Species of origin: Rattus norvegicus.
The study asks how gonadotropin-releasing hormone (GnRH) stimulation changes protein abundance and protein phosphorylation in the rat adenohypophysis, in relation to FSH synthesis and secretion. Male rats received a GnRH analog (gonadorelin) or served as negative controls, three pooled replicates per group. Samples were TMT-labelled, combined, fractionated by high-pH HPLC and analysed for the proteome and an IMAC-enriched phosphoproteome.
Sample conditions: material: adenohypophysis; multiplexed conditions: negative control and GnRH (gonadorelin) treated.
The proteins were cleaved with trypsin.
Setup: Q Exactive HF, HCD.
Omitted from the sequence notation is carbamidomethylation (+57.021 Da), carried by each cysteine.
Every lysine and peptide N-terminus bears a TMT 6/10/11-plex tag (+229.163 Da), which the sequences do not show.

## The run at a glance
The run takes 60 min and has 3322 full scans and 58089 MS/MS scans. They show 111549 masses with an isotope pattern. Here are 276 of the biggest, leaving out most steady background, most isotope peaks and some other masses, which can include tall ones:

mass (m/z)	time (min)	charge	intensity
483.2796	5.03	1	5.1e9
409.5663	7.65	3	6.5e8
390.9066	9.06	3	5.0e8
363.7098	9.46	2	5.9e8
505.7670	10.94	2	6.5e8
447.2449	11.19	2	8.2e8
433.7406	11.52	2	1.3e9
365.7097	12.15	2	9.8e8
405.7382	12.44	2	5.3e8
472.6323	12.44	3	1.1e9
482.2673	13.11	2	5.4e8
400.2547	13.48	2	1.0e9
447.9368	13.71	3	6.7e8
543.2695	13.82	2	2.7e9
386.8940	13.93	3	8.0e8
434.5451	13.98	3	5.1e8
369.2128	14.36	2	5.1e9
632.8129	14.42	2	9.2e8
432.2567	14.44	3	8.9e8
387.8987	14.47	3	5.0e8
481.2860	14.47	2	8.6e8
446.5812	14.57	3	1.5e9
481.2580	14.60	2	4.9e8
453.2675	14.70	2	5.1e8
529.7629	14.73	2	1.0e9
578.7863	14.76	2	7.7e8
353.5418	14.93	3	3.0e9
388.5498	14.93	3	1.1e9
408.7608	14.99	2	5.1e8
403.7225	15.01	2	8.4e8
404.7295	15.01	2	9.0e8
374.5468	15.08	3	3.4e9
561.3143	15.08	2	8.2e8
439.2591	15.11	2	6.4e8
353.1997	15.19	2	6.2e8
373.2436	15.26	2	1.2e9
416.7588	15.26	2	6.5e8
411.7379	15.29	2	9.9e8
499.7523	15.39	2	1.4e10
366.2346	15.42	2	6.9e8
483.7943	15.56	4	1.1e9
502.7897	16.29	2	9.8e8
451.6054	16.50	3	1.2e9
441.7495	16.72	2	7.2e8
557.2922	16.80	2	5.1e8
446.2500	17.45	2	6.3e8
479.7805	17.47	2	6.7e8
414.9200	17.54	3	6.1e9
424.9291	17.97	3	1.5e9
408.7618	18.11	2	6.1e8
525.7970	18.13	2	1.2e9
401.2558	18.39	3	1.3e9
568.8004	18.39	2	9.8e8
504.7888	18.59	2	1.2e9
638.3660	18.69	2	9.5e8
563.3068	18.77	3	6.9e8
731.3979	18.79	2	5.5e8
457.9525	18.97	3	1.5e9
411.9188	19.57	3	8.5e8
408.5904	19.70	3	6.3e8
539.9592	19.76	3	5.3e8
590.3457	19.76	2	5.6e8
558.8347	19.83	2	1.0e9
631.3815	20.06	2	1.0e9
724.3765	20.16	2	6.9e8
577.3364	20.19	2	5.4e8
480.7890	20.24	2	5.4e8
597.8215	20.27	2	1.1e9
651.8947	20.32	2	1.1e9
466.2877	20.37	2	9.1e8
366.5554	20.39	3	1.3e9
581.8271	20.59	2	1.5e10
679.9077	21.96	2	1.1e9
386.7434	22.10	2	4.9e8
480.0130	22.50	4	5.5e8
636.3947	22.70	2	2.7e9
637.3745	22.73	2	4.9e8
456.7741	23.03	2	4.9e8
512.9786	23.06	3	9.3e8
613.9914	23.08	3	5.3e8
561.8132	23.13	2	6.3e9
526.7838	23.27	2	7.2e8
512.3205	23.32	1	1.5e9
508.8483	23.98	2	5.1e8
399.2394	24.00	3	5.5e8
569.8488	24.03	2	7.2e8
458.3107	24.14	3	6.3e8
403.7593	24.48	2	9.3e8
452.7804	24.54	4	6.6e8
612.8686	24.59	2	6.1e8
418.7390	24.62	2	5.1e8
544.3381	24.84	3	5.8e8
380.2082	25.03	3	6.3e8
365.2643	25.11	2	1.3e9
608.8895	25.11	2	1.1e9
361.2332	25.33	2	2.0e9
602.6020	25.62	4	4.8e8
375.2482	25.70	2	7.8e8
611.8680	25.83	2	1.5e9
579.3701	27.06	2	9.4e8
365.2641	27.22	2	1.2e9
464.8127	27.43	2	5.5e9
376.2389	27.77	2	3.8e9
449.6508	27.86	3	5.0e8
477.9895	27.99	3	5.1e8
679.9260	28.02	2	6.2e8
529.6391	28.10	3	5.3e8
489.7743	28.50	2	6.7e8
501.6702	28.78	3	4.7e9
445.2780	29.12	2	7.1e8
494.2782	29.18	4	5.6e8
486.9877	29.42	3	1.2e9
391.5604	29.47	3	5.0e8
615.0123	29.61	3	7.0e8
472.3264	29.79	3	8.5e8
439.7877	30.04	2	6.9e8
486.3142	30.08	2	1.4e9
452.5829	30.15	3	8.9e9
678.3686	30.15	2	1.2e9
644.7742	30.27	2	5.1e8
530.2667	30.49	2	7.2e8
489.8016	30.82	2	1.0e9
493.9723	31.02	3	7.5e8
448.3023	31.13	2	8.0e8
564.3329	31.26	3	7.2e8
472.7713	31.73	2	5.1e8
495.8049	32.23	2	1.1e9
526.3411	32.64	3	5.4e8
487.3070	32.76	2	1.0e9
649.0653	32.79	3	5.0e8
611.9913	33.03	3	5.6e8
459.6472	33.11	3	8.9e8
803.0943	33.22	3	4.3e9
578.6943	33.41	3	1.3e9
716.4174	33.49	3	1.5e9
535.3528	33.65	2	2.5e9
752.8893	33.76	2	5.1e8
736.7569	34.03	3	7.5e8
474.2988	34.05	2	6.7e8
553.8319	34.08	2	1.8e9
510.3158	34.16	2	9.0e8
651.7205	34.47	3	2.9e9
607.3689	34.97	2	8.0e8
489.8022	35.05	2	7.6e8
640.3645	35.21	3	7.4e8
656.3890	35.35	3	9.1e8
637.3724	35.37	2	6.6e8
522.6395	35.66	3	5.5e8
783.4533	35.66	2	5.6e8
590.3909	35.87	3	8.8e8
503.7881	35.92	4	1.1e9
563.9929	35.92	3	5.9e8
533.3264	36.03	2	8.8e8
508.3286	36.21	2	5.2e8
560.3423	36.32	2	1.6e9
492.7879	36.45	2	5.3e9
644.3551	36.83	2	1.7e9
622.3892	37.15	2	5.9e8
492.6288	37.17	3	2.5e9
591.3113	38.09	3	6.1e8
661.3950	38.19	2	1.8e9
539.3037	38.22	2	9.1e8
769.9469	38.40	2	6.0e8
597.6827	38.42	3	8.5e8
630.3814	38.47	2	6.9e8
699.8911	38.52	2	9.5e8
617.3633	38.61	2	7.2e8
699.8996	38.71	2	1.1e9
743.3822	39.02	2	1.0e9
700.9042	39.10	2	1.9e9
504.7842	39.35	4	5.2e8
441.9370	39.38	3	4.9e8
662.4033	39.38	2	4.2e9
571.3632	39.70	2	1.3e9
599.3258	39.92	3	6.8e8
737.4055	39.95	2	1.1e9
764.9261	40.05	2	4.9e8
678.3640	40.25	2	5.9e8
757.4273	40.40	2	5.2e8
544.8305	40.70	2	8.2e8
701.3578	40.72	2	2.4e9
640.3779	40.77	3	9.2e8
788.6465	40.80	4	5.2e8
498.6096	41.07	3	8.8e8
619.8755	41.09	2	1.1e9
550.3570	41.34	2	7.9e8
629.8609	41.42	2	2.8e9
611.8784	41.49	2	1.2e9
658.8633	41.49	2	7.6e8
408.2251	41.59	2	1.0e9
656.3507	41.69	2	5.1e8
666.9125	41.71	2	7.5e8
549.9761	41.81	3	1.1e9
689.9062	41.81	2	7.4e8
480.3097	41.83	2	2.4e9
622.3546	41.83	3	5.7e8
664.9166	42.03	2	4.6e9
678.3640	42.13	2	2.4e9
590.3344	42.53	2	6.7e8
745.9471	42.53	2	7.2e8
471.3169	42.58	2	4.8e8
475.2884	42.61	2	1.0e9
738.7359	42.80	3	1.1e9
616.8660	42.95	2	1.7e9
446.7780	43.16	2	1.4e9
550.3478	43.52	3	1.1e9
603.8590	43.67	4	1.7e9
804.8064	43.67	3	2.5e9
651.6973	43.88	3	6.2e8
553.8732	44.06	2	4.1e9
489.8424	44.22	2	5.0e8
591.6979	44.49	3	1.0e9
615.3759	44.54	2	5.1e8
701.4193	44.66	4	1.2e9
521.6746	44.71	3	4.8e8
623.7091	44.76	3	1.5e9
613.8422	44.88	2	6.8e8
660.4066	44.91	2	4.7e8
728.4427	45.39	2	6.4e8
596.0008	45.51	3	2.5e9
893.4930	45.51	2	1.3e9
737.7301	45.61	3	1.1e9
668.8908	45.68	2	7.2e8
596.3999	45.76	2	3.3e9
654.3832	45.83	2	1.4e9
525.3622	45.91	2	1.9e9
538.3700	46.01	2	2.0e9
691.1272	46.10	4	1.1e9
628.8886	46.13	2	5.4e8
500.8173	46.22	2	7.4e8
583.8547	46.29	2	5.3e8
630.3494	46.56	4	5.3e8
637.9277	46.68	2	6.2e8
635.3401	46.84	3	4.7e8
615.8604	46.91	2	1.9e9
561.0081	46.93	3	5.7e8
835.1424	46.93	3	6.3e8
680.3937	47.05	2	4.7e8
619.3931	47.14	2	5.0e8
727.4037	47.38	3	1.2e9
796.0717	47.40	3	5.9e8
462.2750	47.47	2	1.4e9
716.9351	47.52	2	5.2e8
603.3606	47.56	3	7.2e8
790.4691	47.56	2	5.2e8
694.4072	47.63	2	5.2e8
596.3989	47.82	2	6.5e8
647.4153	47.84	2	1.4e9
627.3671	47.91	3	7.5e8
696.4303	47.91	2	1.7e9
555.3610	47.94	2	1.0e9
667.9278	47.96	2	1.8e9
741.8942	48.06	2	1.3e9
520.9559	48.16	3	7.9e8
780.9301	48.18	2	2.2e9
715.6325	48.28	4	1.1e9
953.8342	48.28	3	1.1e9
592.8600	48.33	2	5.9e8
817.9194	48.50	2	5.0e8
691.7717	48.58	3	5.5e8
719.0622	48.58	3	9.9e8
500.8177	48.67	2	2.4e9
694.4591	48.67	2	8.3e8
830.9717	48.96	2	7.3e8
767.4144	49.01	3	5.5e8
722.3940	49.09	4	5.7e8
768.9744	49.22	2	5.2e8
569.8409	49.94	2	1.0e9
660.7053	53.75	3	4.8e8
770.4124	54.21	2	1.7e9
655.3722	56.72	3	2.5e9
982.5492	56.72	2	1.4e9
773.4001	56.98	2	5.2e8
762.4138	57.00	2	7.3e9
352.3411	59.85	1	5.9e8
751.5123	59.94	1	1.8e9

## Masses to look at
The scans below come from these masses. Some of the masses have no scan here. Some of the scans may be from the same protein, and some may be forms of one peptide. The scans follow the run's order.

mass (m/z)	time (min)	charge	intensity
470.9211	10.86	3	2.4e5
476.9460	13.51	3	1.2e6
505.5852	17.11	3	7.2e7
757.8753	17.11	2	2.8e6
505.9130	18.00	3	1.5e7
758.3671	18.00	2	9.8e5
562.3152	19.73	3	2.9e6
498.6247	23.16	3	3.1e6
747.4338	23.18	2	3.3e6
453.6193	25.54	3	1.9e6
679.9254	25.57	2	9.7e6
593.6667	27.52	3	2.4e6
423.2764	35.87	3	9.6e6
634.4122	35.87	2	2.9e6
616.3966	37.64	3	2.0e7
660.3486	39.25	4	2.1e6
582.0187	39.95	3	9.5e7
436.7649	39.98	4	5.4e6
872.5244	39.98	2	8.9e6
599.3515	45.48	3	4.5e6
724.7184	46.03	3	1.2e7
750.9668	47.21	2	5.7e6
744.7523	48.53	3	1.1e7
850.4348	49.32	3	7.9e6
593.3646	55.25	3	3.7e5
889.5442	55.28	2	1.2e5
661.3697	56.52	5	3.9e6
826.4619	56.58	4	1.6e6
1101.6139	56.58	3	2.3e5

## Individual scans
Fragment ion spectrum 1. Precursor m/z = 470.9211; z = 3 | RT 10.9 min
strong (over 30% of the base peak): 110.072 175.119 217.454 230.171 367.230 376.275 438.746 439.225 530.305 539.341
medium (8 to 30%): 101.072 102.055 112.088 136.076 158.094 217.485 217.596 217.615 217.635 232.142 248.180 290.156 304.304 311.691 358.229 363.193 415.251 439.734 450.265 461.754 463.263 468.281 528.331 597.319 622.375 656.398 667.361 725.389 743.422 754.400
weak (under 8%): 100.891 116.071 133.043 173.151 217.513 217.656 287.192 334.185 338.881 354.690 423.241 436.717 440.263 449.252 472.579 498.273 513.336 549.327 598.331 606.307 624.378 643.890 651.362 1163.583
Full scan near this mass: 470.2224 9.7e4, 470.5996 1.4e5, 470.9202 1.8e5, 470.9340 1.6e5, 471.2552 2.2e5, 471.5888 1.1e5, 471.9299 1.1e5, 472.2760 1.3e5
Candidates, best first:
#1 HTEQM(ox)YK - near certain, 99%
From: Actin-related protein 2/3 complex subunit 4 (Arpc4, A0ABK0LGG8)
Annotation:
110.07,immonium H
376.28,y1
539.34,y2
230.17,whole tag
367.23,b1
101.07,immonium Q
597.32,b3
363.19,b4++
622.38,y3-CH4SO
136.08,immonium Y
468.28,b2
725.39,b4
102.06,immonium E
290.16,b3-H2O++
450.27,b2-H2O
436.72,b5++

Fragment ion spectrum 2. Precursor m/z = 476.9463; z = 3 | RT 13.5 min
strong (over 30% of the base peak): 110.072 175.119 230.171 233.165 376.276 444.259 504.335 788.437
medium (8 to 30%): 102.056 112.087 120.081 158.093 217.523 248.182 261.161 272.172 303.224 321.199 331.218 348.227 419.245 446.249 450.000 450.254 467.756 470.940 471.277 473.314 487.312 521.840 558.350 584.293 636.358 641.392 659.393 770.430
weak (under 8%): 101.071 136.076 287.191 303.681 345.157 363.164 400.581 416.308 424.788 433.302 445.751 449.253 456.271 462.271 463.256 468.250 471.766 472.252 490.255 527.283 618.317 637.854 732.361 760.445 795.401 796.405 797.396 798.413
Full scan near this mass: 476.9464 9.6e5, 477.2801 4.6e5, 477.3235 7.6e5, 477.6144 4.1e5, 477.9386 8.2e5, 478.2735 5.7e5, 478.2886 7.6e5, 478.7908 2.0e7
Candidates, best first:
#1 SQLTEHQK - near certain, 99%
From: Zfp9 protein (Zfp9, B2GV60)
Annotation:
110.07,immonium H
230.17,whole tag
376.28,y1
504.34,y2
788.44,b5
321.20,y3++
641.39,y3
659.39,b4
558.35,b3
471.28,p-NH3+++
102.06,immonium E
487.31,y2-NH3
770.43,y4
470.94,p-H2O+++
463.26,b6++
101.07,immonium Q
760.45,a5
527.28,b7++

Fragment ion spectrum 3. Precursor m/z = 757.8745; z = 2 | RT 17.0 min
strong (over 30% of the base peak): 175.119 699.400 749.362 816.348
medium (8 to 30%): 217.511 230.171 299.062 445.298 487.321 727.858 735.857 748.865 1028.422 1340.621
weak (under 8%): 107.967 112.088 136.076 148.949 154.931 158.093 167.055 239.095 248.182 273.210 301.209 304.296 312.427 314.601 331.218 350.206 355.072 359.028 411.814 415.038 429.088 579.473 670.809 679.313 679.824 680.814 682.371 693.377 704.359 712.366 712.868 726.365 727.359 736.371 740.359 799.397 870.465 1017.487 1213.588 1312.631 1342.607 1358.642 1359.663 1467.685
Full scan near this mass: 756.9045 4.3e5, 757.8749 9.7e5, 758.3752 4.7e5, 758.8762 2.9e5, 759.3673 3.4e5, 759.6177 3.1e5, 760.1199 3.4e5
Candidates, best first:
#1 TRPDGNCFYR - very likely, 90%
From: Ubiquitin thioesterase OTUB1 (Otub1, B2RYG6)
Annotation:
749.36,p-NH3++
816.35,y6
699.40,b4
175.12,y1
748.87,p-H2O++
1028.42,y8
487.32,b2
1340.62,b9
230.17,whole tag
1312.63,a9
682.37,b4-NH3
670.81,b9++
112.09,immonium R-NH3
158.09,y1-NH3
136.08,immonium Y
870.47,b6
331.22,b1

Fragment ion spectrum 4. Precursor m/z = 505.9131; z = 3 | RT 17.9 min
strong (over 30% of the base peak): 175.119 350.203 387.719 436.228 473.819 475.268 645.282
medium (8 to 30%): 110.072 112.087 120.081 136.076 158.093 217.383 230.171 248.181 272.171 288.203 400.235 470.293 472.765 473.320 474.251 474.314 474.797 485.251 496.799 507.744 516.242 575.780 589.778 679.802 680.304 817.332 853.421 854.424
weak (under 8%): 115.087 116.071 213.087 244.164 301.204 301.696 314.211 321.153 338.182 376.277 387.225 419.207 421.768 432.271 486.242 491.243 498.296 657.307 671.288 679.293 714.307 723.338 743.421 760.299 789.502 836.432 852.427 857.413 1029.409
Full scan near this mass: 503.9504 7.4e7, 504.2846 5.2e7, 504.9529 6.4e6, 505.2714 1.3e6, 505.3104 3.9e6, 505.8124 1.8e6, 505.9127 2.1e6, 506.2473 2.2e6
Relative to scan 3, this peptide measures about 0.98 Da heavier. The peaks in common include that scan's y1. Shifted by that mass: that scan's y6 to 817.33, y8 to 1029.41.
Candidates, best first:
#1 TRPDGN(deam)CFYR - near certain, 99%
From: Ubiquitin thioesterase OTUB1 (Otub1, B2RYG6)
Annotation:
436.23,b6++
175.12,y1
645.28,y4
350.20,b4++
230.17,whole tag
136.08,immonium Y
817.33,y6
470.29,b2-NH3
120.08,immonium F
516.24,b7++
158.09,y1-NH3
854.42,b6-NH3
112.09,immonium R-NH3
589.78,b8++
485.25,y3
244.16,b2++
321.15,y2-NH3
338.18,y2
213.09,internal PD
1029.41,y8

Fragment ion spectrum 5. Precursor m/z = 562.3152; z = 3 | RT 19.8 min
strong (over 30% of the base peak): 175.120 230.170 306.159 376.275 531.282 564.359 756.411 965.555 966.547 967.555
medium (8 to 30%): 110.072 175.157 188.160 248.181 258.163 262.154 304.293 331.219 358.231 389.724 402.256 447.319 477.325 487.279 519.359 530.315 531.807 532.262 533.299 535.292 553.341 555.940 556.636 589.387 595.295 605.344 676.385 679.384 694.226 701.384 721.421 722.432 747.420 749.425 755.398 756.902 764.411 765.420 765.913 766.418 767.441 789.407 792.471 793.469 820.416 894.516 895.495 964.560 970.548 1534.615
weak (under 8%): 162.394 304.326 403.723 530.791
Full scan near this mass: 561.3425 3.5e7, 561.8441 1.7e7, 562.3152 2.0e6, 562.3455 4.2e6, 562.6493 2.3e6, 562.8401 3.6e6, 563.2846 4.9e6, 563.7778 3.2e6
Candidates, best first:
#1 REYQLSDSTK - very likely, 90%
From: Guanine nucleotide-binding protein G(q) subunit alpha (Gnaq, P82471)
Annotation:
230.17,whole tag
376.28,y1
564.36,y3
766.42,y5
679.38,y4
477.33,y2
556.64,p-NH3+++
789.41,b4-NH3
258.16,b2++
403.72,b4++

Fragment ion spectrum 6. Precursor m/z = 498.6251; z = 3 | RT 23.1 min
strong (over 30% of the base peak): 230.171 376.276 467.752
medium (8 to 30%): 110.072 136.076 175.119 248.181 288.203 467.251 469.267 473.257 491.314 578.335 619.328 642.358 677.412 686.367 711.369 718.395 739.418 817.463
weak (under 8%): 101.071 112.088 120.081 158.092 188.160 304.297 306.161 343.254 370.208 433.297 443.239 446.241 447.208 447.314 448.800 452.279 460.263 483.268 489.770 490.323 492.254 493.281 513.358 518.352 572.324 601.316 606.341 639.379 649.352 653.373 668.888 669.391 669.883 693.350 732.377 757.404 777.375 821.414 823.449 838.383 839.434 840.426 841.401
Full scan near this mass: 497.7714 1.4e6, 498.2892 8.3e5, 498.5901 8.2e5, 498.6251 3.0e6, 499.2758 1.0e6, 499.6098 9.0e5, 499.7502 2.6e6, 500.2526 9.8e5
Candidates, best first:
#1 NSSTVVVSDK - near certain, 98%
From: Serine/threonine-protein phosphatase 1 regulatory subunit 10 (Ppp1r10, O55000)
Annotation:
230.17,whole tag
376.28,y1
578.34,y3
718.40,b5
619.33,b4
817.46,b6
601.32,b4-H2O

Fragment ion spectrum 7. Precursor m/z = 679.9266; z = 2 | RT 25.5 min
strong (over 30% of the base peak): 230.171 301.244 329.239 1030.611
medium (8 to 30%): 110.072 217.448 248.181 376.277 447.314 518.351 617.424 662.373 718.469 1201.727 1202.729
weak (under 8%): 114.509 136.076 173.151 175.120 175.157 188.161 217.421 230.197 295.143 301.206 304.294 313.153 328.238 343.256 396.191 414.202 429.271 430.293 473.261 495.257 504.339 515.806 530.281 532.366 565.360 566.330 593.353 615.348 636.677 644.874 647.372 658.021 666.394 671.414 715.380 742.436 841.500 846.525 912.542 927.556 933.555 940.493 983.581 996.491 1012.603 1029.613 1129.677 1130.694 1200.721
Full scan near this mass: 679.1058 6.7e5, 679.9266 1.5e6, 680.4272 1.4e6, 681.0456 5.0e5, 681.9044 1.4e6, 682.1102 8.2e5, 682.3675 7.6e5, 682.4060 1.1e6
Candidates, best first:
#1 VPSQTVAAK - near certain, 99%
From: DNA topoisomerase 2 (Top2b, A0A8I5Y7L4)
Annotation:
329.24,b1
1030.61,y8
230.17,whole tag
301.24,a1
376.28,y1
518.35,y3
447.31,y2
718.47,y5
617.42,y4
515.81,y8++
671.41,p-NH3++
742.44,b5
841.50,b6
430.29,y2-NH3
846.53,y6
983.58,b8
1012.60,y8-H2O
912.54,b7
933.56,y7
313.15,internal PSQ
414.20,internal PSQT
295.14,internal PSQ-H2O

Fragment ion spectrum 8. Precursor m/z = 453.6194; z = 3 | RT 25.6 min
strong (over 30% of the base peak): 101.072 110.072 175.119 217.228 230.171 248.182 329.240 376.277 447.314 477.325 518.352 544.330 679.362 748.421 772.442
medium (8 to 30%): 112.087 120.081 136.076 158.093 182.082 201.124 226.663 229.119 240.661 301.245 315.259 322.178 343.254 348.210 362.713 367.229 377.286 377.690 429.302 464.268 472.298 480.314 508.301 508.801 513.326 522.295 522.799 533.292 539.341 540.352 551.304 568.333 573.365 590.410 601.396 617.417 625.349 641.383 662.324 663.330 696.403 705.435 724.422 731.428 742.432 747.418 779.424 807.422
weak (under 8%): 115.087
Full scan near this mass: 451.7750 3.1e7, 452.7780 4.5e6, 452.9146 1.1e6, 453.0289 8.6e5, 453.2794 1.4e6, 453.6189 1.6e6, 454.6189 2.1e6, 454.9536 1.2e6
Same neutral mass as scan 7, at another charge and at about the same time. The peaks in common include that scan's b1, b5, y1, y2, y3 and y4.
Candidates, best first:
#1 VPSQTVAAK - near certain, 99%
From: DNA topoisomerase 2 (Top2b, A0A8I5Y7L4)
Annotation:
376.28,y1
230.17,whole tag
518.35,y3
447.31,y2
101.07,immonium Q
329.24,b1
724.42,b5-H2O
641.38,b4
513.33,b3
742.43,b5
301.25,a1
429.30,y2-H2O
617.42,y4

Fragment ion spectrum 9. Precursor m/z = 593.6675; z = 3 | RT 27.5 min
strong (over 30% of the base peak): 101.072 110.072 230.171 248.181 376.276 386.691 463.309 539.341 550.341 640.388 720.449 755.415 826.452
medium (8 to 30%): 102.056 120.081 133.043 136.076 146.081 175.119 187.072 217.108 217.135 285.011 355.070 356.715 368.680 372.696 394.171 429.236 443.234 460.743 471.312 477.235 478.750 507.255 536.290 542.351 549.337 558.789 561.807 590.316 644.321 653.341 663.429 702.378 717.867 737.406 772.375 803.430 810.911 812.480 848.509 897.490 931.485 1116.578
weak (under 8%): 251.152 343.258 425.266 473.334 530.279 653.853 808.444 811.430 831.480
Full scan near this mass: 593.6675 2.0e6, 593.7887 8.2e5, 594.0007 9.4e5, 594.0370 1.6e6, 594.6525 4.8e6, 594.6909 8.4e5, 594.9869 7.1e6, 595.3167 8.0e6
Candidates, best first:
#1 IQACTQQGLSSK - near certain, 99%
From: FRY microtubule binding protein (Fry, A0A096MKB4)
Annotation:
376.28,y1
550.34,y3
230.17,whole tag
720.45,y5
101.07,immonium Q
463.31,y2
702.38,b4
542.35,b3
803.43,b5
931.49,b6
471.31,b2
133.04,immonium C(cam)
663.43,y4
848.51,y6
1116.58,b8
343.26,b1
831.48,y6-NH3

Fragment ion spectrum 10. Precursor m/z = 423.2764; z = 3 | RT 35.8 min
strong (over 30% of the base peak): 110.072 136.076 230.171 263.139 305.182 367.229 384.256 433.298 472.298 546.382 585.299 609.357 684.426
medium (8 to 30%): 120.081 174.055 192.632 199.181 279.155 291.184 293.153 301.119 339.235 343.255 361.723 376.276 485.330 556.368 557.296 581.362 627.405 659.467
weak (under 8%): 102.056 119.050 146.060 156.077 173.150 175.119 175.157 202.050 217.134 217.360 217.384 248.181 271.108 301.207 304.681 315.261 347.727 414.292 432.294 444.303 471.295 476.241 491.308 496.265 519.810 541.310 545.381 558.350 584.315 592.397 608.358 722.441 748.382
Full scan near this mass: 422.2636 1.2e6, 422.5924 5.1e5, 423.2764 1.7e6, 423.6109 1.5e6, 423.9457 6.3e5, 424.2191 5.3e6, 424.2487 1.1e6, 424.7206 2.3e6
Candidates, best first:
#1 IEHLIGK - near certain, 99%
From: Probable ATP-dependent RNA helicase DDX47 (Ddx47, G3V727)
Annotation:
433.30,y2
609.36,b3
546.38,y3
110.07,immonium H
472.30,b2
305.18,b3++
230.17,whole tag
376.28,y1
581.36,a3
343.26,b1
659.47,y4
361.72,b4++
722.44,b4
444.30,a2
315.26,a1
102.06,immonium E

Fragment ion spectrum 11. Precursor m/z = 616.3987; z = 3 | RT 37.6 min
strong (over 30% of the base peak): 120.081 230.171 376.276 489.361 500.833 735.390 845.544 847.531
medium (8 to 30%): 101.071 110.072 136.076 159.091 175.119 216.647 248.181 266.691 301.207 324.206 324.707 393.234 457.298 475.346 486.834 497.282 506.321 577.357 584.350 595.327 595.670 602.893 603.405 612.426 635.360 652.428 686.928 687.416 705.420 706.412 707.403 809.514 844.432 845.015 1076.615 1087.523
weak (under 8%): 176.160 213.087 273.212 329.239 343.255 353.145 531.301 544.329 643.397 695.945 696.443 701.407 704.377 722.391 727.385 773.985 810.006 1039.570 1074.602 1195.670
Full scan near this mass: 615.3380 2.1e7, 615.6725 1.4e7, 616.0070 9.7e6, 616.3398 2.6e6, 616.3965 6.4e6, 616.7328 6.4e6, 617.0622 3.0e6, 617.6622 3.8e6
Candidates, best first:
#1 AGVSVKPFQVK - near certain, 99%
From: DNA topoisomerase 2 (Top2b, A0A8I5Y7L4)
Annotation:
230.17,whole tag
376.28,y1
847.53,y5
120.08,immonium F
500.83,b6++
652.43,y7++
475.35,y2
686.93,b9++
301.21,b1
457.30,b3
603.41,y3
101.07,immonium Q
602.89,y6++
544.33,b4
773.99,y10++
696.44,y8++ iso1
273.21,a1
695.95,y8++
643.40,b5

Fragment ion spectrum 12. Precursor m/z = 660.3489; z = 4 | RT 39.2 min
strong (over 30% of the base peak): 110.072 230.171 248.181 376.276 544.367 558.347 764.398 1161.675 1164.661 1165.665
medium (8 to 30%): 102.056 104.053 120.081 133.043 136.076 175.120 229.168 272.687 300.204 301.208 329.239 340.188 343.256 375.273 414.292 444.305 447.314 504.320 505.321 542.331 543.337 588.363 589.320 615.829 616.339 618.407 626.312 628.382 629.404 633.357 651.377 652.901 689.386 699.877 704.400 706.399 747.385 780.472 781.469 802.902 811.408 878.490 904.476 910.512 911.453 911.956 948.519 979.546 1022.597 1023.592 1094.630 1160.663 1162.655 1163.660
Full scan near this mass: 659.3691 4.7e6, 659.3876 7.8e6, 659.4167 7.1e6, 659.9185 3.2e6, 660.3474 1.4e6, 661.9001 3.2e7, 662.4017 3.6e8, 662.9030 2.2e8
Candidates, best first:
#1 ISQMTNLQELHLCHCPAK - near certain, 99%
From: Volume-regulated anion channel subunit LRRC8D (Lrrc8d, Q5U308)
Annotation:
230.17,whole tag
376.28,y1
544.37,y3
558.35,b3
110.07,immonium H
904.48,b6
343.26,b1
689.39,b4
104.05,immonium M
802.90,y11-NH3++
447.31,y2
704.40,y4
747.39,y10++
626.31,y8++
133.04,immonium C(cam)
272.69,y3++
811.41,y11++
102.06,immonium E

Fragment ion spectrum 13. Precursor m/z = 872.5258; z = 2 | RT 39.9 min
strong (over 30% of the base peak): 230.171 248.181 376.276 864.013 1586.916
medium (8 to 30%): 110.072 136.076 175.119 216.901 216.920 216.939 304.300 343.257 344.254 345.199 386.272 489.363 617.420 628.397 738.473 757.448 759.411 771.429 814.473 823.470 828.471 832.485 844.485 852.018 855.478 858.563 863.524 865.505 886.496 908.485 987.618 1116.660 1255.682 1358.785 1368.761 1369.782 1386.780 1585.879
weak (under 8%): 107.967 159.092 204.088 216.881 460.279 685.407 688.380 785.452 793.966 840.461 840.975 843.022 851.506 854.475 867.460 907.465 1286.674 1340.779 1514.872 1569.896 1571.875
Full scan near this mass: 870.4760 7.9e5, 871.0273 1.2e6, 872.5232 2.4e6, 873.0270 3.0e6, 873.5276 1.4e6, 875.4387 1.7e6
Candidates, best first:
#1 RLEEELQQLK - near certain, 99%
From: Cytoskeleton-associated protein 4 (Ckap4, D3ZH41)
Annotation:
864.01,p-NH3++
230.17,whole tag
376.28,y1
863.52,p-H2O++
386.27,b1
886.50,b5
489.36,y2
858.56,y5
757.45,b4
628.40,b3
1368.76,b9
1255.68,b8
1116.66,y7
987.62,y6
1358.79,y9
617.42,y3
1340.78,y9-H2O

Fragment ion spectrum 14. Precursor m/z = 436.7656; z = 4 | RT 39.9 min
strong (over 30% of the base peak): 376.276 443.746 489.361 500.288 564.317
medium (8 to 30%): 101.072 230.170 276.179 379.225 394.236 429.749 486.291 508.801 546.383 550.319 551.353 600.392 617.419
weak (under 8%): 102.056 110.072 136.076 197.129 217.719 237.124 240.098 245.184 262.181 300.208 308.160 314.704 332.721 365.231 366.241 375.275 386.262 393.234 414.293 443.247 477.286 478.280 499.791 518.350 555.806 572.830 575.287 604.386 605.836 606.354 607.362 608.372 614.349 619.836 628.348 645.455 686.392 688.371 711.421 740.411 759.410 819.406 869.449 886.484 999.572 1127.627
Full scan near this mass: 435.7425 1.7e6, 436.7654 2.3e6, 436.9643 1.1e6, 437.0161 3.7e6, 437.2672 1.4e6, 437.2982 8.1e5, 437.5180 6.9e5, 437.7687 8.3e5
Same neutral mass as scan 13, in a different charge state and at about the same time. Recurring here: that scan's b5, y1, y2 and y3.
Candidates, best first:
#1 RLEEELQQLK - near certain, 99%
From: Cytoskeleton-associated protein 4 (Ckap4, D3ZH41)
Annotation:
376.28,y1
443.75,b5++
500.29,b6++
489.36,y2
564.32,b7++
101.07,immonium Q
230.17,whole tag
617.42,y3
379.23,b4++
550.32,y7-NH3++
886.48,b5
628.35,b8++
102.06,immonium E
999.57,b6
619.84,b8-NH3++
1127.63,b7
314.70,b3++
614.35,y8-H2O++
555.81,b7-NH3++
245.18,y2++
740.41,b4-NH3

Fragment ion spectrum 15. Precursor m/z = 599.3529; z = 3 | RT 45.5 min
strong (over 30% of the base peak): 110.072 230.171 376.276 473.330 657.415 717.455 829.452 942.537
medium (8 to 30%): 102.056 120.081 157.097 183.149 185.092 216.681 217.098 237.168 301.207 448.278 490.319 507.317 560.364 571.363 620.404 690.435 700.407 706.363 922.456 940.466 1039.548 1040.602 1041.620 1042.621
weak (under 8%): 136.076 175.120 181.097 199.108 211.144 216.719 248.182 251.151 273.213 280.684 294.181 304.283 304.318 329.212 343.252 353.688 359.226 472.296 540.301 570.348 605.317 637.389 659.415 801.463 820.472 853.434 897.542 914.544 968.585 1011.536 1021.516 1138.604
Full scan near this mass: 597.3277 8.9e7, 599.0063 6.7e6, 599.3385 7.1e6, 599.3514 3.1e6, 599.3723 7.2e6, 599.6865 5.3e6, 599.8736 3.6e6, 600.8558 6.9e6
Candidates, best first:
#1 ELVEELHPLMK - near certain, 98%
From: FRY microtubule binding protein (Fry, A0A096MKB4)
Annotation:
110.07,immonium H
717.46,y4
829.45,b5
942.54,b6
230.17,whole tag
376.28,y1
507.32,y2
620.40,y3
183.15,internal PL-CO
700.41,b4
571.36,b3
102.06,immonium E
540.30,b7++
914.54,a6
472.30,b2
211.14,internal PL
251.15,internal LH

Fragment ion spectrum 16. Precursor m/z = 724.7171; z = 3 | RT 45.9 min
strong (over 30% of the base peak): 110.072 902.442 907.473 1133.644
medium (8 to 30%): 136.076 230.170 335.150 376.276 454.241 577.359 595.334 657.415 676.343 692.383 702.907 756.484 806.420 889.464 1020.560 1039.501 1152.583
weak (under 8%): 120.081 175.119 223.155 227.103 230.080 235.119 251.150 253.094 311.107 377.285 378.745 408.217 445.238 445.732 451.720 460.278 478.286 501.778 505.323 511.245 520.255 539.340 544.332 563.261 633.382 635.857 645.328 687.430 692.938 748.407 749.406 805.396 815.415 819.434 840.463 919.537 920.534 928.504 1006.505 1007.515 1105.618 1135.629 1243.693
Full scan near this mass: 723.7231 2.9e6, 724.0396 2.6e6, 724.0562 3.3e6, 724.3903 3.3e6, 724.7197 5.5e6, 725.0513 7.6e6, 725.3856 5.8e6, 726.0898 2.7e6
Candidates, best first:
#1 FTVN(deam)NTILHPEIVECR - very likely, 95%
From: Xaa-Pro dipeptidase (Pepd, Q5I0D7)
Annotation:
902.44,y7
110.07,immonium H
1133.64,b8
907.47,b6
1020.56,b7
1039.50,y8
230.17,whole tag
335.15,y2
806.42,b5
692.38,b4
676.34,y5
1152.58,y9
889.46,b6-H2O
577.36,b3
227.10,internal PE
520.26,y8++
120.08,immonium F
175.12,y1
805.40,y6
511.25,y8-H2O++
635.86,b9++
451.72,y7++
251.15,internal LH
223.16,internal LH-CO
460.28,b2-H2O
478.29,b2
563.26,y4
235.12,internal HP

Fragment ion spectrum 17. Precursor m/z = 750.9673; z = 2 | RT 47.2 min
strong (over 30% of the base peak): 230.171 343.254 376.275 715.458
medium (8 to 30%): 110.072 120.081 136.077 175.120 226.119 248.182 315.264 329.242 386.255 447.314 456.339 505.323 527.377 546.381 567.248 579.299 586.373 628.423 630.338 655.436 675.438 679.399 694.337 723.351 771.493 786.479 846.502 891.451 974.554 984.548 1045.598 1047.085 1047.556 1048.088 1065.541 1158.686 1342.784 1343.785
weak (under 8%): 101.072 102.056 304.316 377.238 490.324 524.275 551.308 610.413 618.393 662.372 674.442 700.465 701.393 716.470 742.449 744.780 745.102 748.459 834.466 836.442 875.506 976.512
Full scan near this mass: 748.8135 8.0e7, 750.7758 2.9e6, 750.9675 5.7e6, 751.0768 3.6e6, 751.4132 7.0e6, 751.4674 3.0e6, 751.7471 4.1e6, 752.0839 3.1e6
Candidates, best first:
#1 LLAQMPLEK - near certain, 99%
From: FRY microtubule binding protein (Fry, A0A096MKB4)
Annotation:
230.17,whole tag
376.28,y1
715.46,y4
343.25,b1
655.44,b4
527.38,b3
456.34,b2
786.48,b5
315.26,a1
846.50,y5
1158.69,y8
1045.60,y7
974.55,y6
505.32,y2
742.45,p-NH3++
618.39,y3
101.07,immonium Q
102.06,immonium E
Likely also present: ILATPPQEDAPSVDIANIR/3 at m/z 750.42, with y1 175.12, y5 586.37, b4 628.42, y6 701.39, y9 984.55

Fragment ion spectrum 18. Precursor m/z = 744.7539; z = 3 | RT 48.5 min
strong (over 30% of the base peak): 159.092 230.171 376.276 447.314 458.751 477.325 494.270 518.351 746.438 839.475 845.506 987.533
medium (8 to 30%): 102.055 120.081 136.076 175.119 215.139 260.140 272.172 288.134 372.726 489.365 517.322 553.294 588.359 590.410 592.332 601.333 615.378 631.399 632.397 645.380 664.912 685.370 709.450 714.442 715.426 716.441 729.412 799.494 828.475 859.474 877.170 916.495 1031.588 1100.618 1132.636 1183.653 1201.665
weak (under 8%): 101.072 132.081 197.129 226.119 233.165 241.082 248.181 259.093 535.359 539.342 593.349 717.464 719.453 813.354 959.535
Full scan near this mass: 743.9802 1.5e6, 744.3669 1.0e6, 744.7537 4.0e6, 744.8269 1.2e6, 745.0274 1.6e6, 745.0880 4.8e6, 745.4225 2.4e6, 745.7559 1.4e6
Candidates, best first:
#1 SSLAGVDGALTWVNNAAK - near certain, 99%
From: DNA topoisomerase 2 (Top2b, A0A8I5Y7L4)
Annotation:
376.28,y1
746.44,y5
159.09,immonium W
447.31,y2
987.53,b9
230.17,whole tag
845.51,y6
518.35,y3
645.38,b5
632.40,y4
1183.65,b11-H2O
859.47,b7
916.50,b8
1100.62,b10
729.41,y5-NH3
1201.67,b11
588.36,b4
1031.59,y7
288.13,internal TW
1132.64,y8
215.14,internal LT
517.32,b3
828.48,y6-NH3
260.14,internal TW-CO
197.13,internal LT-H2O
959.54,a9

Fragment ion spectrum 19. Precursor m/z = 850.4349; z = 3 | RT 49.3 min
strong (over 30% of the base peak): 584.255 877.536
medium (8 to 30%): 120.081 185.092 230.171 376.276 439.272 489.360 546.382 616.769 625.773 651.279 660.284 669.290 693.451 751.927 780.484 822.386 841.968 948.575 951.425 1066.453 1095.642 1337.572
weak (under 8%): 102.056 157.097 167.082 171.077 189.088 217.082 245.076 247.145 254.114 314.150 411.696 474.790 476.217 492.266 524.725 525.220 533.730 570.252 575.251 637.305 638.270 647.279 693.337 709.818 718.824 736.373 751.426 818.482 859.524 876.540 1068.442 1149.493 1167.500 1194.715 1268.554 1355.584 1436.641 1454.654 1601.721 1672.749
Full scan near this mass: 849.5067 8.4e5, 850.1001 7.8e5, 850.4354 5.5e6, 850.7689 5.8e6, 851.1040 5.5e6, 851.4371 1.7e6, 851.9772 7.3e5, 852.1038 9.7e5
Candidates, best first:
#1 FDSNEEDTTSVFAPSFGLK - near certain, 99%
From: DNA topoisomerase 2 (Top2b, A0A8I5Y7L4)
Annotation:
877.54,y6
546.38,y3
376.28,y1
1095.64,y8
439.27,y6++
1066.45,b7
1337.57,b10-H2O
822.39,b5
948.58,y7
120.08,immonium F
951.43,b6
693.45,y4
780.48,y5
489.36,y2
230.17,whole tag
185.09,internal PS
693.34,b4
1167.50,b8
492.27,b2
102.06,immonium E
1355.58,b10
245.08,internal ED
474.79,y7++
1454.65,b11
167.08,internal PS-H2O
157.10,internal PS-CO
1436.64,b11-H2O
1601.72,b12
217.08,internal DT
1268.55,b9
171.08,internal TS-H2O
1672.75,b13
859.52,y6-H2O
1149.49,b8-H2O
189.09,internal TS
247.15,internal VF
1194.72,y9

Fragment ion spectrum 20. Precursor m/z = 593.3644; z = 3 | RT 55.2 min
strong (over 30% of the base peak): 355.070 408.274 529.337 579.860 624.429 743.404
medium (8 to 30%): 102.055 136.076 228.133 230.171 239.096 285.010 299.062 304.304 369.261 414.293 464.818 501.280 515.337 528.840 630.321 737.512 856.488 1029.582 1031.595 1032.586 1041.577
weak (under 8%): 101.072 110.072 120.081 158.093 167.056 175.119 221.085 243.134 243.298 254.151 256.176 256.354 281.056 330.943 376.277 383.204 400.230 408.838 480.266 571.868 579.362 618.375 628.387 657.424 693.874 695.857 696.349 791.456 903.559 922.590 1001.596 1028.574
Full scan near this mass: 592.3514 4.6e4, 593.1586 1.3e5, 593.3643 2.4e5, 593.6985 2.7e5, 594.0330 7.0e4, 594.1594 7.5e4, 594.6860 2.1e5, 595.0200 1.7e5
Candidates, best first:
#1 ALPILNALLETPQR - near certain, 99%
From: Probable ATP-dependent RNA helicase DDX47 (Ddx47, G3V727)
Annotation:
624.43,b4
743.40,y6
630.32,y5
230.17,whole tag
414.29,b2
737.51,b5
856.49,y7
501.28,y4
1041.58,y9
102.06,immonium E
383.20,y3-NH3
922.59,b7
400.23,y3
175.12,y1
158.09,y1-NH3
101.07,immonium Q

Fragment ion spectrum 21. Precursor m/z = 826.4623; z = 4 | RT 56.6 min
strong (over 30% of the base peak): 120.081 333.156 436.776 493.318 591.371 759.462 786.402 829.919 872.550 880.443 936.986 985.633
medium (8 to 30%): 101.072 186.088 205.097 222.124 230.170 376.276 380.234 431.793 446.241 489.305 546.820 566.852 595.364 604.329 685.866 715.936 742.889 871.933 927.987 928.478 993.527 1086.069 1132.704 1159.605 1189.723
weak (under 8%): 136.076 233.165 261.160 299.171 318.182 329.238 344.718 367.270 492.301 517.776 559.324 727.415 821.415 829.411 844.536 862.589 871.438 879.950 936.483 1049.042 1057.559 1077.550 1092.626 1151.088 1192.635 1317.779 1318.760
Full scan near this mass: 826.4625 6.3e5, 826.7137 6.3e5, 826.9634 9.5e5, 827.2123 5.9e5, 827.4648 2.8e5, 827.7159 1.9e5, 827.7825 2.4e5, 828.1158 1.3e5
Candidates, best first:
#1 VYVPALIFGQLLTSSNYDDDEKK - near certain, 99%
From: DNA topoisomerase 2 (Top2b, A0A8I5Y7L4)
Annotation:
872.55,b6
880.44,y11++
936.99,y12++
985.63,b7
829.92,y10++
759.46,b5
591.37,b3
333.16,internal FGQ
786.40,y9++
120.08,immonium F
993.53,y13++
742.89,y8++
1086.07,y15++
928.48,y12-NH3++
376.28,y1
431.79,y3++
489.31,y4++
685.87,y7++
1159.61,y16++
546.82,y5++
230.17,whole tag
205.10,internal FG
186.09,internal GQ
446.24,internal IFGQ
1132.70,b8
927.99,y12-H2O++
101.07,immonium Q
604.33,y6++
1189.72,b9
871.93,y11-NH3++
299.17,internal GQL
492.30,b2
1057.56,y14++
1077.55,y15-NH3++
261.16,internal IF
367.27,y2++
329.24,b1
1049.04,y14-NH3++
871.44,y11-H2O++
1151.09,y16-NH3++
1317.78,b10
318.18,internal IFG
233.17,internal IF-CO
1092.63,y5
136.08,immonium Y

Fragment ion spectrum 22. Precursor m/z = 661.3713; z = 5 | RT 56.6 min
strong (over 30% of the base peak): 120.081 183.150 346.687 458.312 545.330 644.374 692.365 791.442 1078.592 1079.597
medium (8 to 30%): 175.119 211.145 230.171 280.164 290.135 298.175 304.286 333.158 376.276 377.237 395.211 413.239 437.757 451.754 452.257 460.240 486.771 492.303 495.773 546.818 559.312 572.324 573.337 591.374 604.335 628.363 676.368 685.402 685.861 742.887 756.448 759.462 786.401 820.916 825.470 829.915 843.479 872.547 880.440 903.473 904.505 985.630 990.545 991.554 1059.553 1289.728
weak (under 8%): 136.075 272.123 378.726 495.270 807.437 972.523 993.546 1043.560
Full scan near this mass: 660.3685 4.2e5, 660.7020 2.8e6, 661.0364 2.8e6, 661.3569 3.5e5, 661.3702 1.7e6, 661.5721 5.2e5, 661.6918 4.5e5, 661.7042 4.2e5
Same neutral mass as scan 21, in a different charge state and at about the same time. Shared peaks include scan 21's y1, y5++, y6++, y7++, y8++, y9++, y10++ and y11++.
Candidates, best first:
#1 VYVPALIFGQLLTSSNYDDDEKK - near certain, 99%
From: DNA topoisomerase 2 (Top2b, A0A8I5Y7L4)
Annotation:
120.08,immonium F
872.55,b6
759.46,b5
591.37,b3
880.44,y11++
376.28,y1
786.40,y9++
333.16,internal FGQ
820.92,y10-H2O++
604.34,y6++
230.17,whole tag
492.30,b2
829.92,y10++
985.63,b7
685.86,y7++
546.82,y5++
742.89,y8++
136.08,immonium Y

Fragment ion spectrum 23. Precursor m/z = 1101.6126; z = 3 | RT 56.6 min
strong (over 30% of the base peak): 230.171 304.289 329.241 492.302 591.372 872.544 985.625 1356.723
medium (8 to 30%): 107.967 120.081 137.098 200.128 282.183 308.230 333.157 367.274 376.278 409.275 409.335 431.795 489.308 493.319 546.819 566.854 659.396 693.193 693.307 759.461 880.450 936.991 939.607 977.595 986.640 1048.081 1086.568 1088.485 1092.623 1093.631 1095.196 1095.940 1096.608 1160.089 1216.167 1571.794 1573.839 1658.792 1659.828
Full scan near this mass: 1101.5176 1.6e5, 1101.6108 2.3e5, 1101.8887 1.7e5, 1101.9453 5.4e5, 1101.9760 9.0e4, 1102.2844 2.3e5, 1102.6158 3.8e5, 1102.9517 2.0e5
The same neutral mass as scan 21, in a different charge state and at about the same time. Recurring here: that scan's y1, y2++, y3++, y4++, y5, y5++, y11++ and y12++.
Candidates, best first:
#1 VYVPALIFGQLLTSSNYDDDEKK - near certain, 99%
From: DNA topoisomerase 2 (Top2b, A0A8I5Y7L4)
Annotation:
591.37,b3
872.54,b6
492.30,b2
985.63,b7
1356.72,y20++
230.17,whole tag
329.24,b1
376.28,y1
1571.79,y9
1095.94,p-NH3+++
546.82,y5++
333.16,internal FGQ
880.45,y11++
977.60,y4
489.31,y4++
431.80,y3++
120.08,immonium F
936.99,y12++
1093.63,y5 iso1
367.27,y2++
759.46,b5
1092.62,y5
282.18,internal PAL

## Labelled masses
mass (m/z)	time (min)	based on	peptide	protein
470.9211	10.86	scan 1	HTEQM(ox)YK	Arpc4
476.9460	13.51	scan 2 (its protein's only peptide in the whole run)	SQLTEHQK	Zfp9 (rests on one peptide)
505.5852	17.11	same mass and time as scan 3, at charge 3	TRPDGNCFYR	Otub1
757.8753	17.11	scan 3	TRPDGNCFYR	Otub1
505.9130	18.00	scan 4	TRPDGN(deam)CFYR	Otub1
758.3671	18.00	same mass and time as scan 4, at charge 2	TRPDGN(deam)CFYR	Otub1
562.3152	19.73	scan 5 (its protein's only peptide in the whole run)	REYQLSDSTK	Gnaq (rests on one peptide)
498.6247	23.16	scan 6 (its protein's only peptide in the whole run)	NSSTVVVSDK	Ppp1r10 (rests on one peptide)
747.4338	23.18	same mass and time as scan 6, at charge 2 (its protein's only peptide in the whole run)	NSSTVVVSDK	Ppp1r10 (rests on one peptide)
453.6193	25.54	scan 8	VPSQTVAAK	Top2b
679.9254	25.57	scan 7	VPSQTVAAK	Top2b
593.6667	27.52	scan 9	IQACTQQGLSSK	Fry
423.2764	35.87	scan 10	IEHLIGK	Ddx47
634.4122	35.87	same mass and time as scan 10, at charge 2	IEHLIGK	Ddx47
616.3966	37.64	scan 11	AGVSVKPFQVK	Top2b
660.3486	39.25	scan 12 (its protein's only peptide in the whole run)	ISQMTNLQELHLCHCPAK	Lrrc8d (rests on one peptide)
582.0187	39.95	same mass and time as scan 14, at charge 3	RLEEELQQLK	Ckap4
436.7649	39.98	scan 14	RLEEELQQLK	Ckap4
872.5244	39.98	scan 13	RLEEELQQLK	Ckap4
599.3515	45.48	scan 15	ELVEELHPLMK	Fry
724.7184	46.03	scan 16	FTVN(deam)NTILHPEIVECR	Pepd
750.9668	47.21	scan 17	LLAQMPLEK	Fry
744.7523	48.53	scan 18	SSLAGVDGALTWVNNAAK	Top2b
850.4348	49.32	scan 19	FDSNEEDTTSVFAPSFGLK	Top2b
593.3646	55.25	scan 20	ALPILNALLETPQR	Ddx47
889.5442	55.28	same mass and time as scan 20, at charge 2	ALPILNALLETPQR	Ddx47
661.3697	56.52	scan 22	VYVPALIFGQLLTSSNYDDDEKK	Top2b
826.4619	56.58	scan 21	VYVPALIFGQLLTSSNYDDDEKK	Top2b
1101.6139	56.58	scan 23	VYVPALIFGQLLTSSNYDDDEKK	Top2b

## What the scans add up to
- Scans 7, 8, 11, 18, 19, 21, 22 and 23: 5 peptides of DNA topoisomerase 2 (Top2b, A0A8I5Y7L4). These scans cover residues 4-21, 144-166, 356-366, 1451-1469 and 1474-1482 of its 1614 residues.
- Scans 9, 15 and 17: 3 peptides of FRY microtubule binding protein (Fry, A0A096MKB4). These scans cover residues 1044-1054, 2050-2061 and 2114-2122 of its 3056 residues.
- Scans 10 and 20: 2 peptides of Probable ATP-dependent RNA helicase DDX47 (Ddx47, G3V727). These scans cover residues 79-92 and 380-386 of its 457 residues.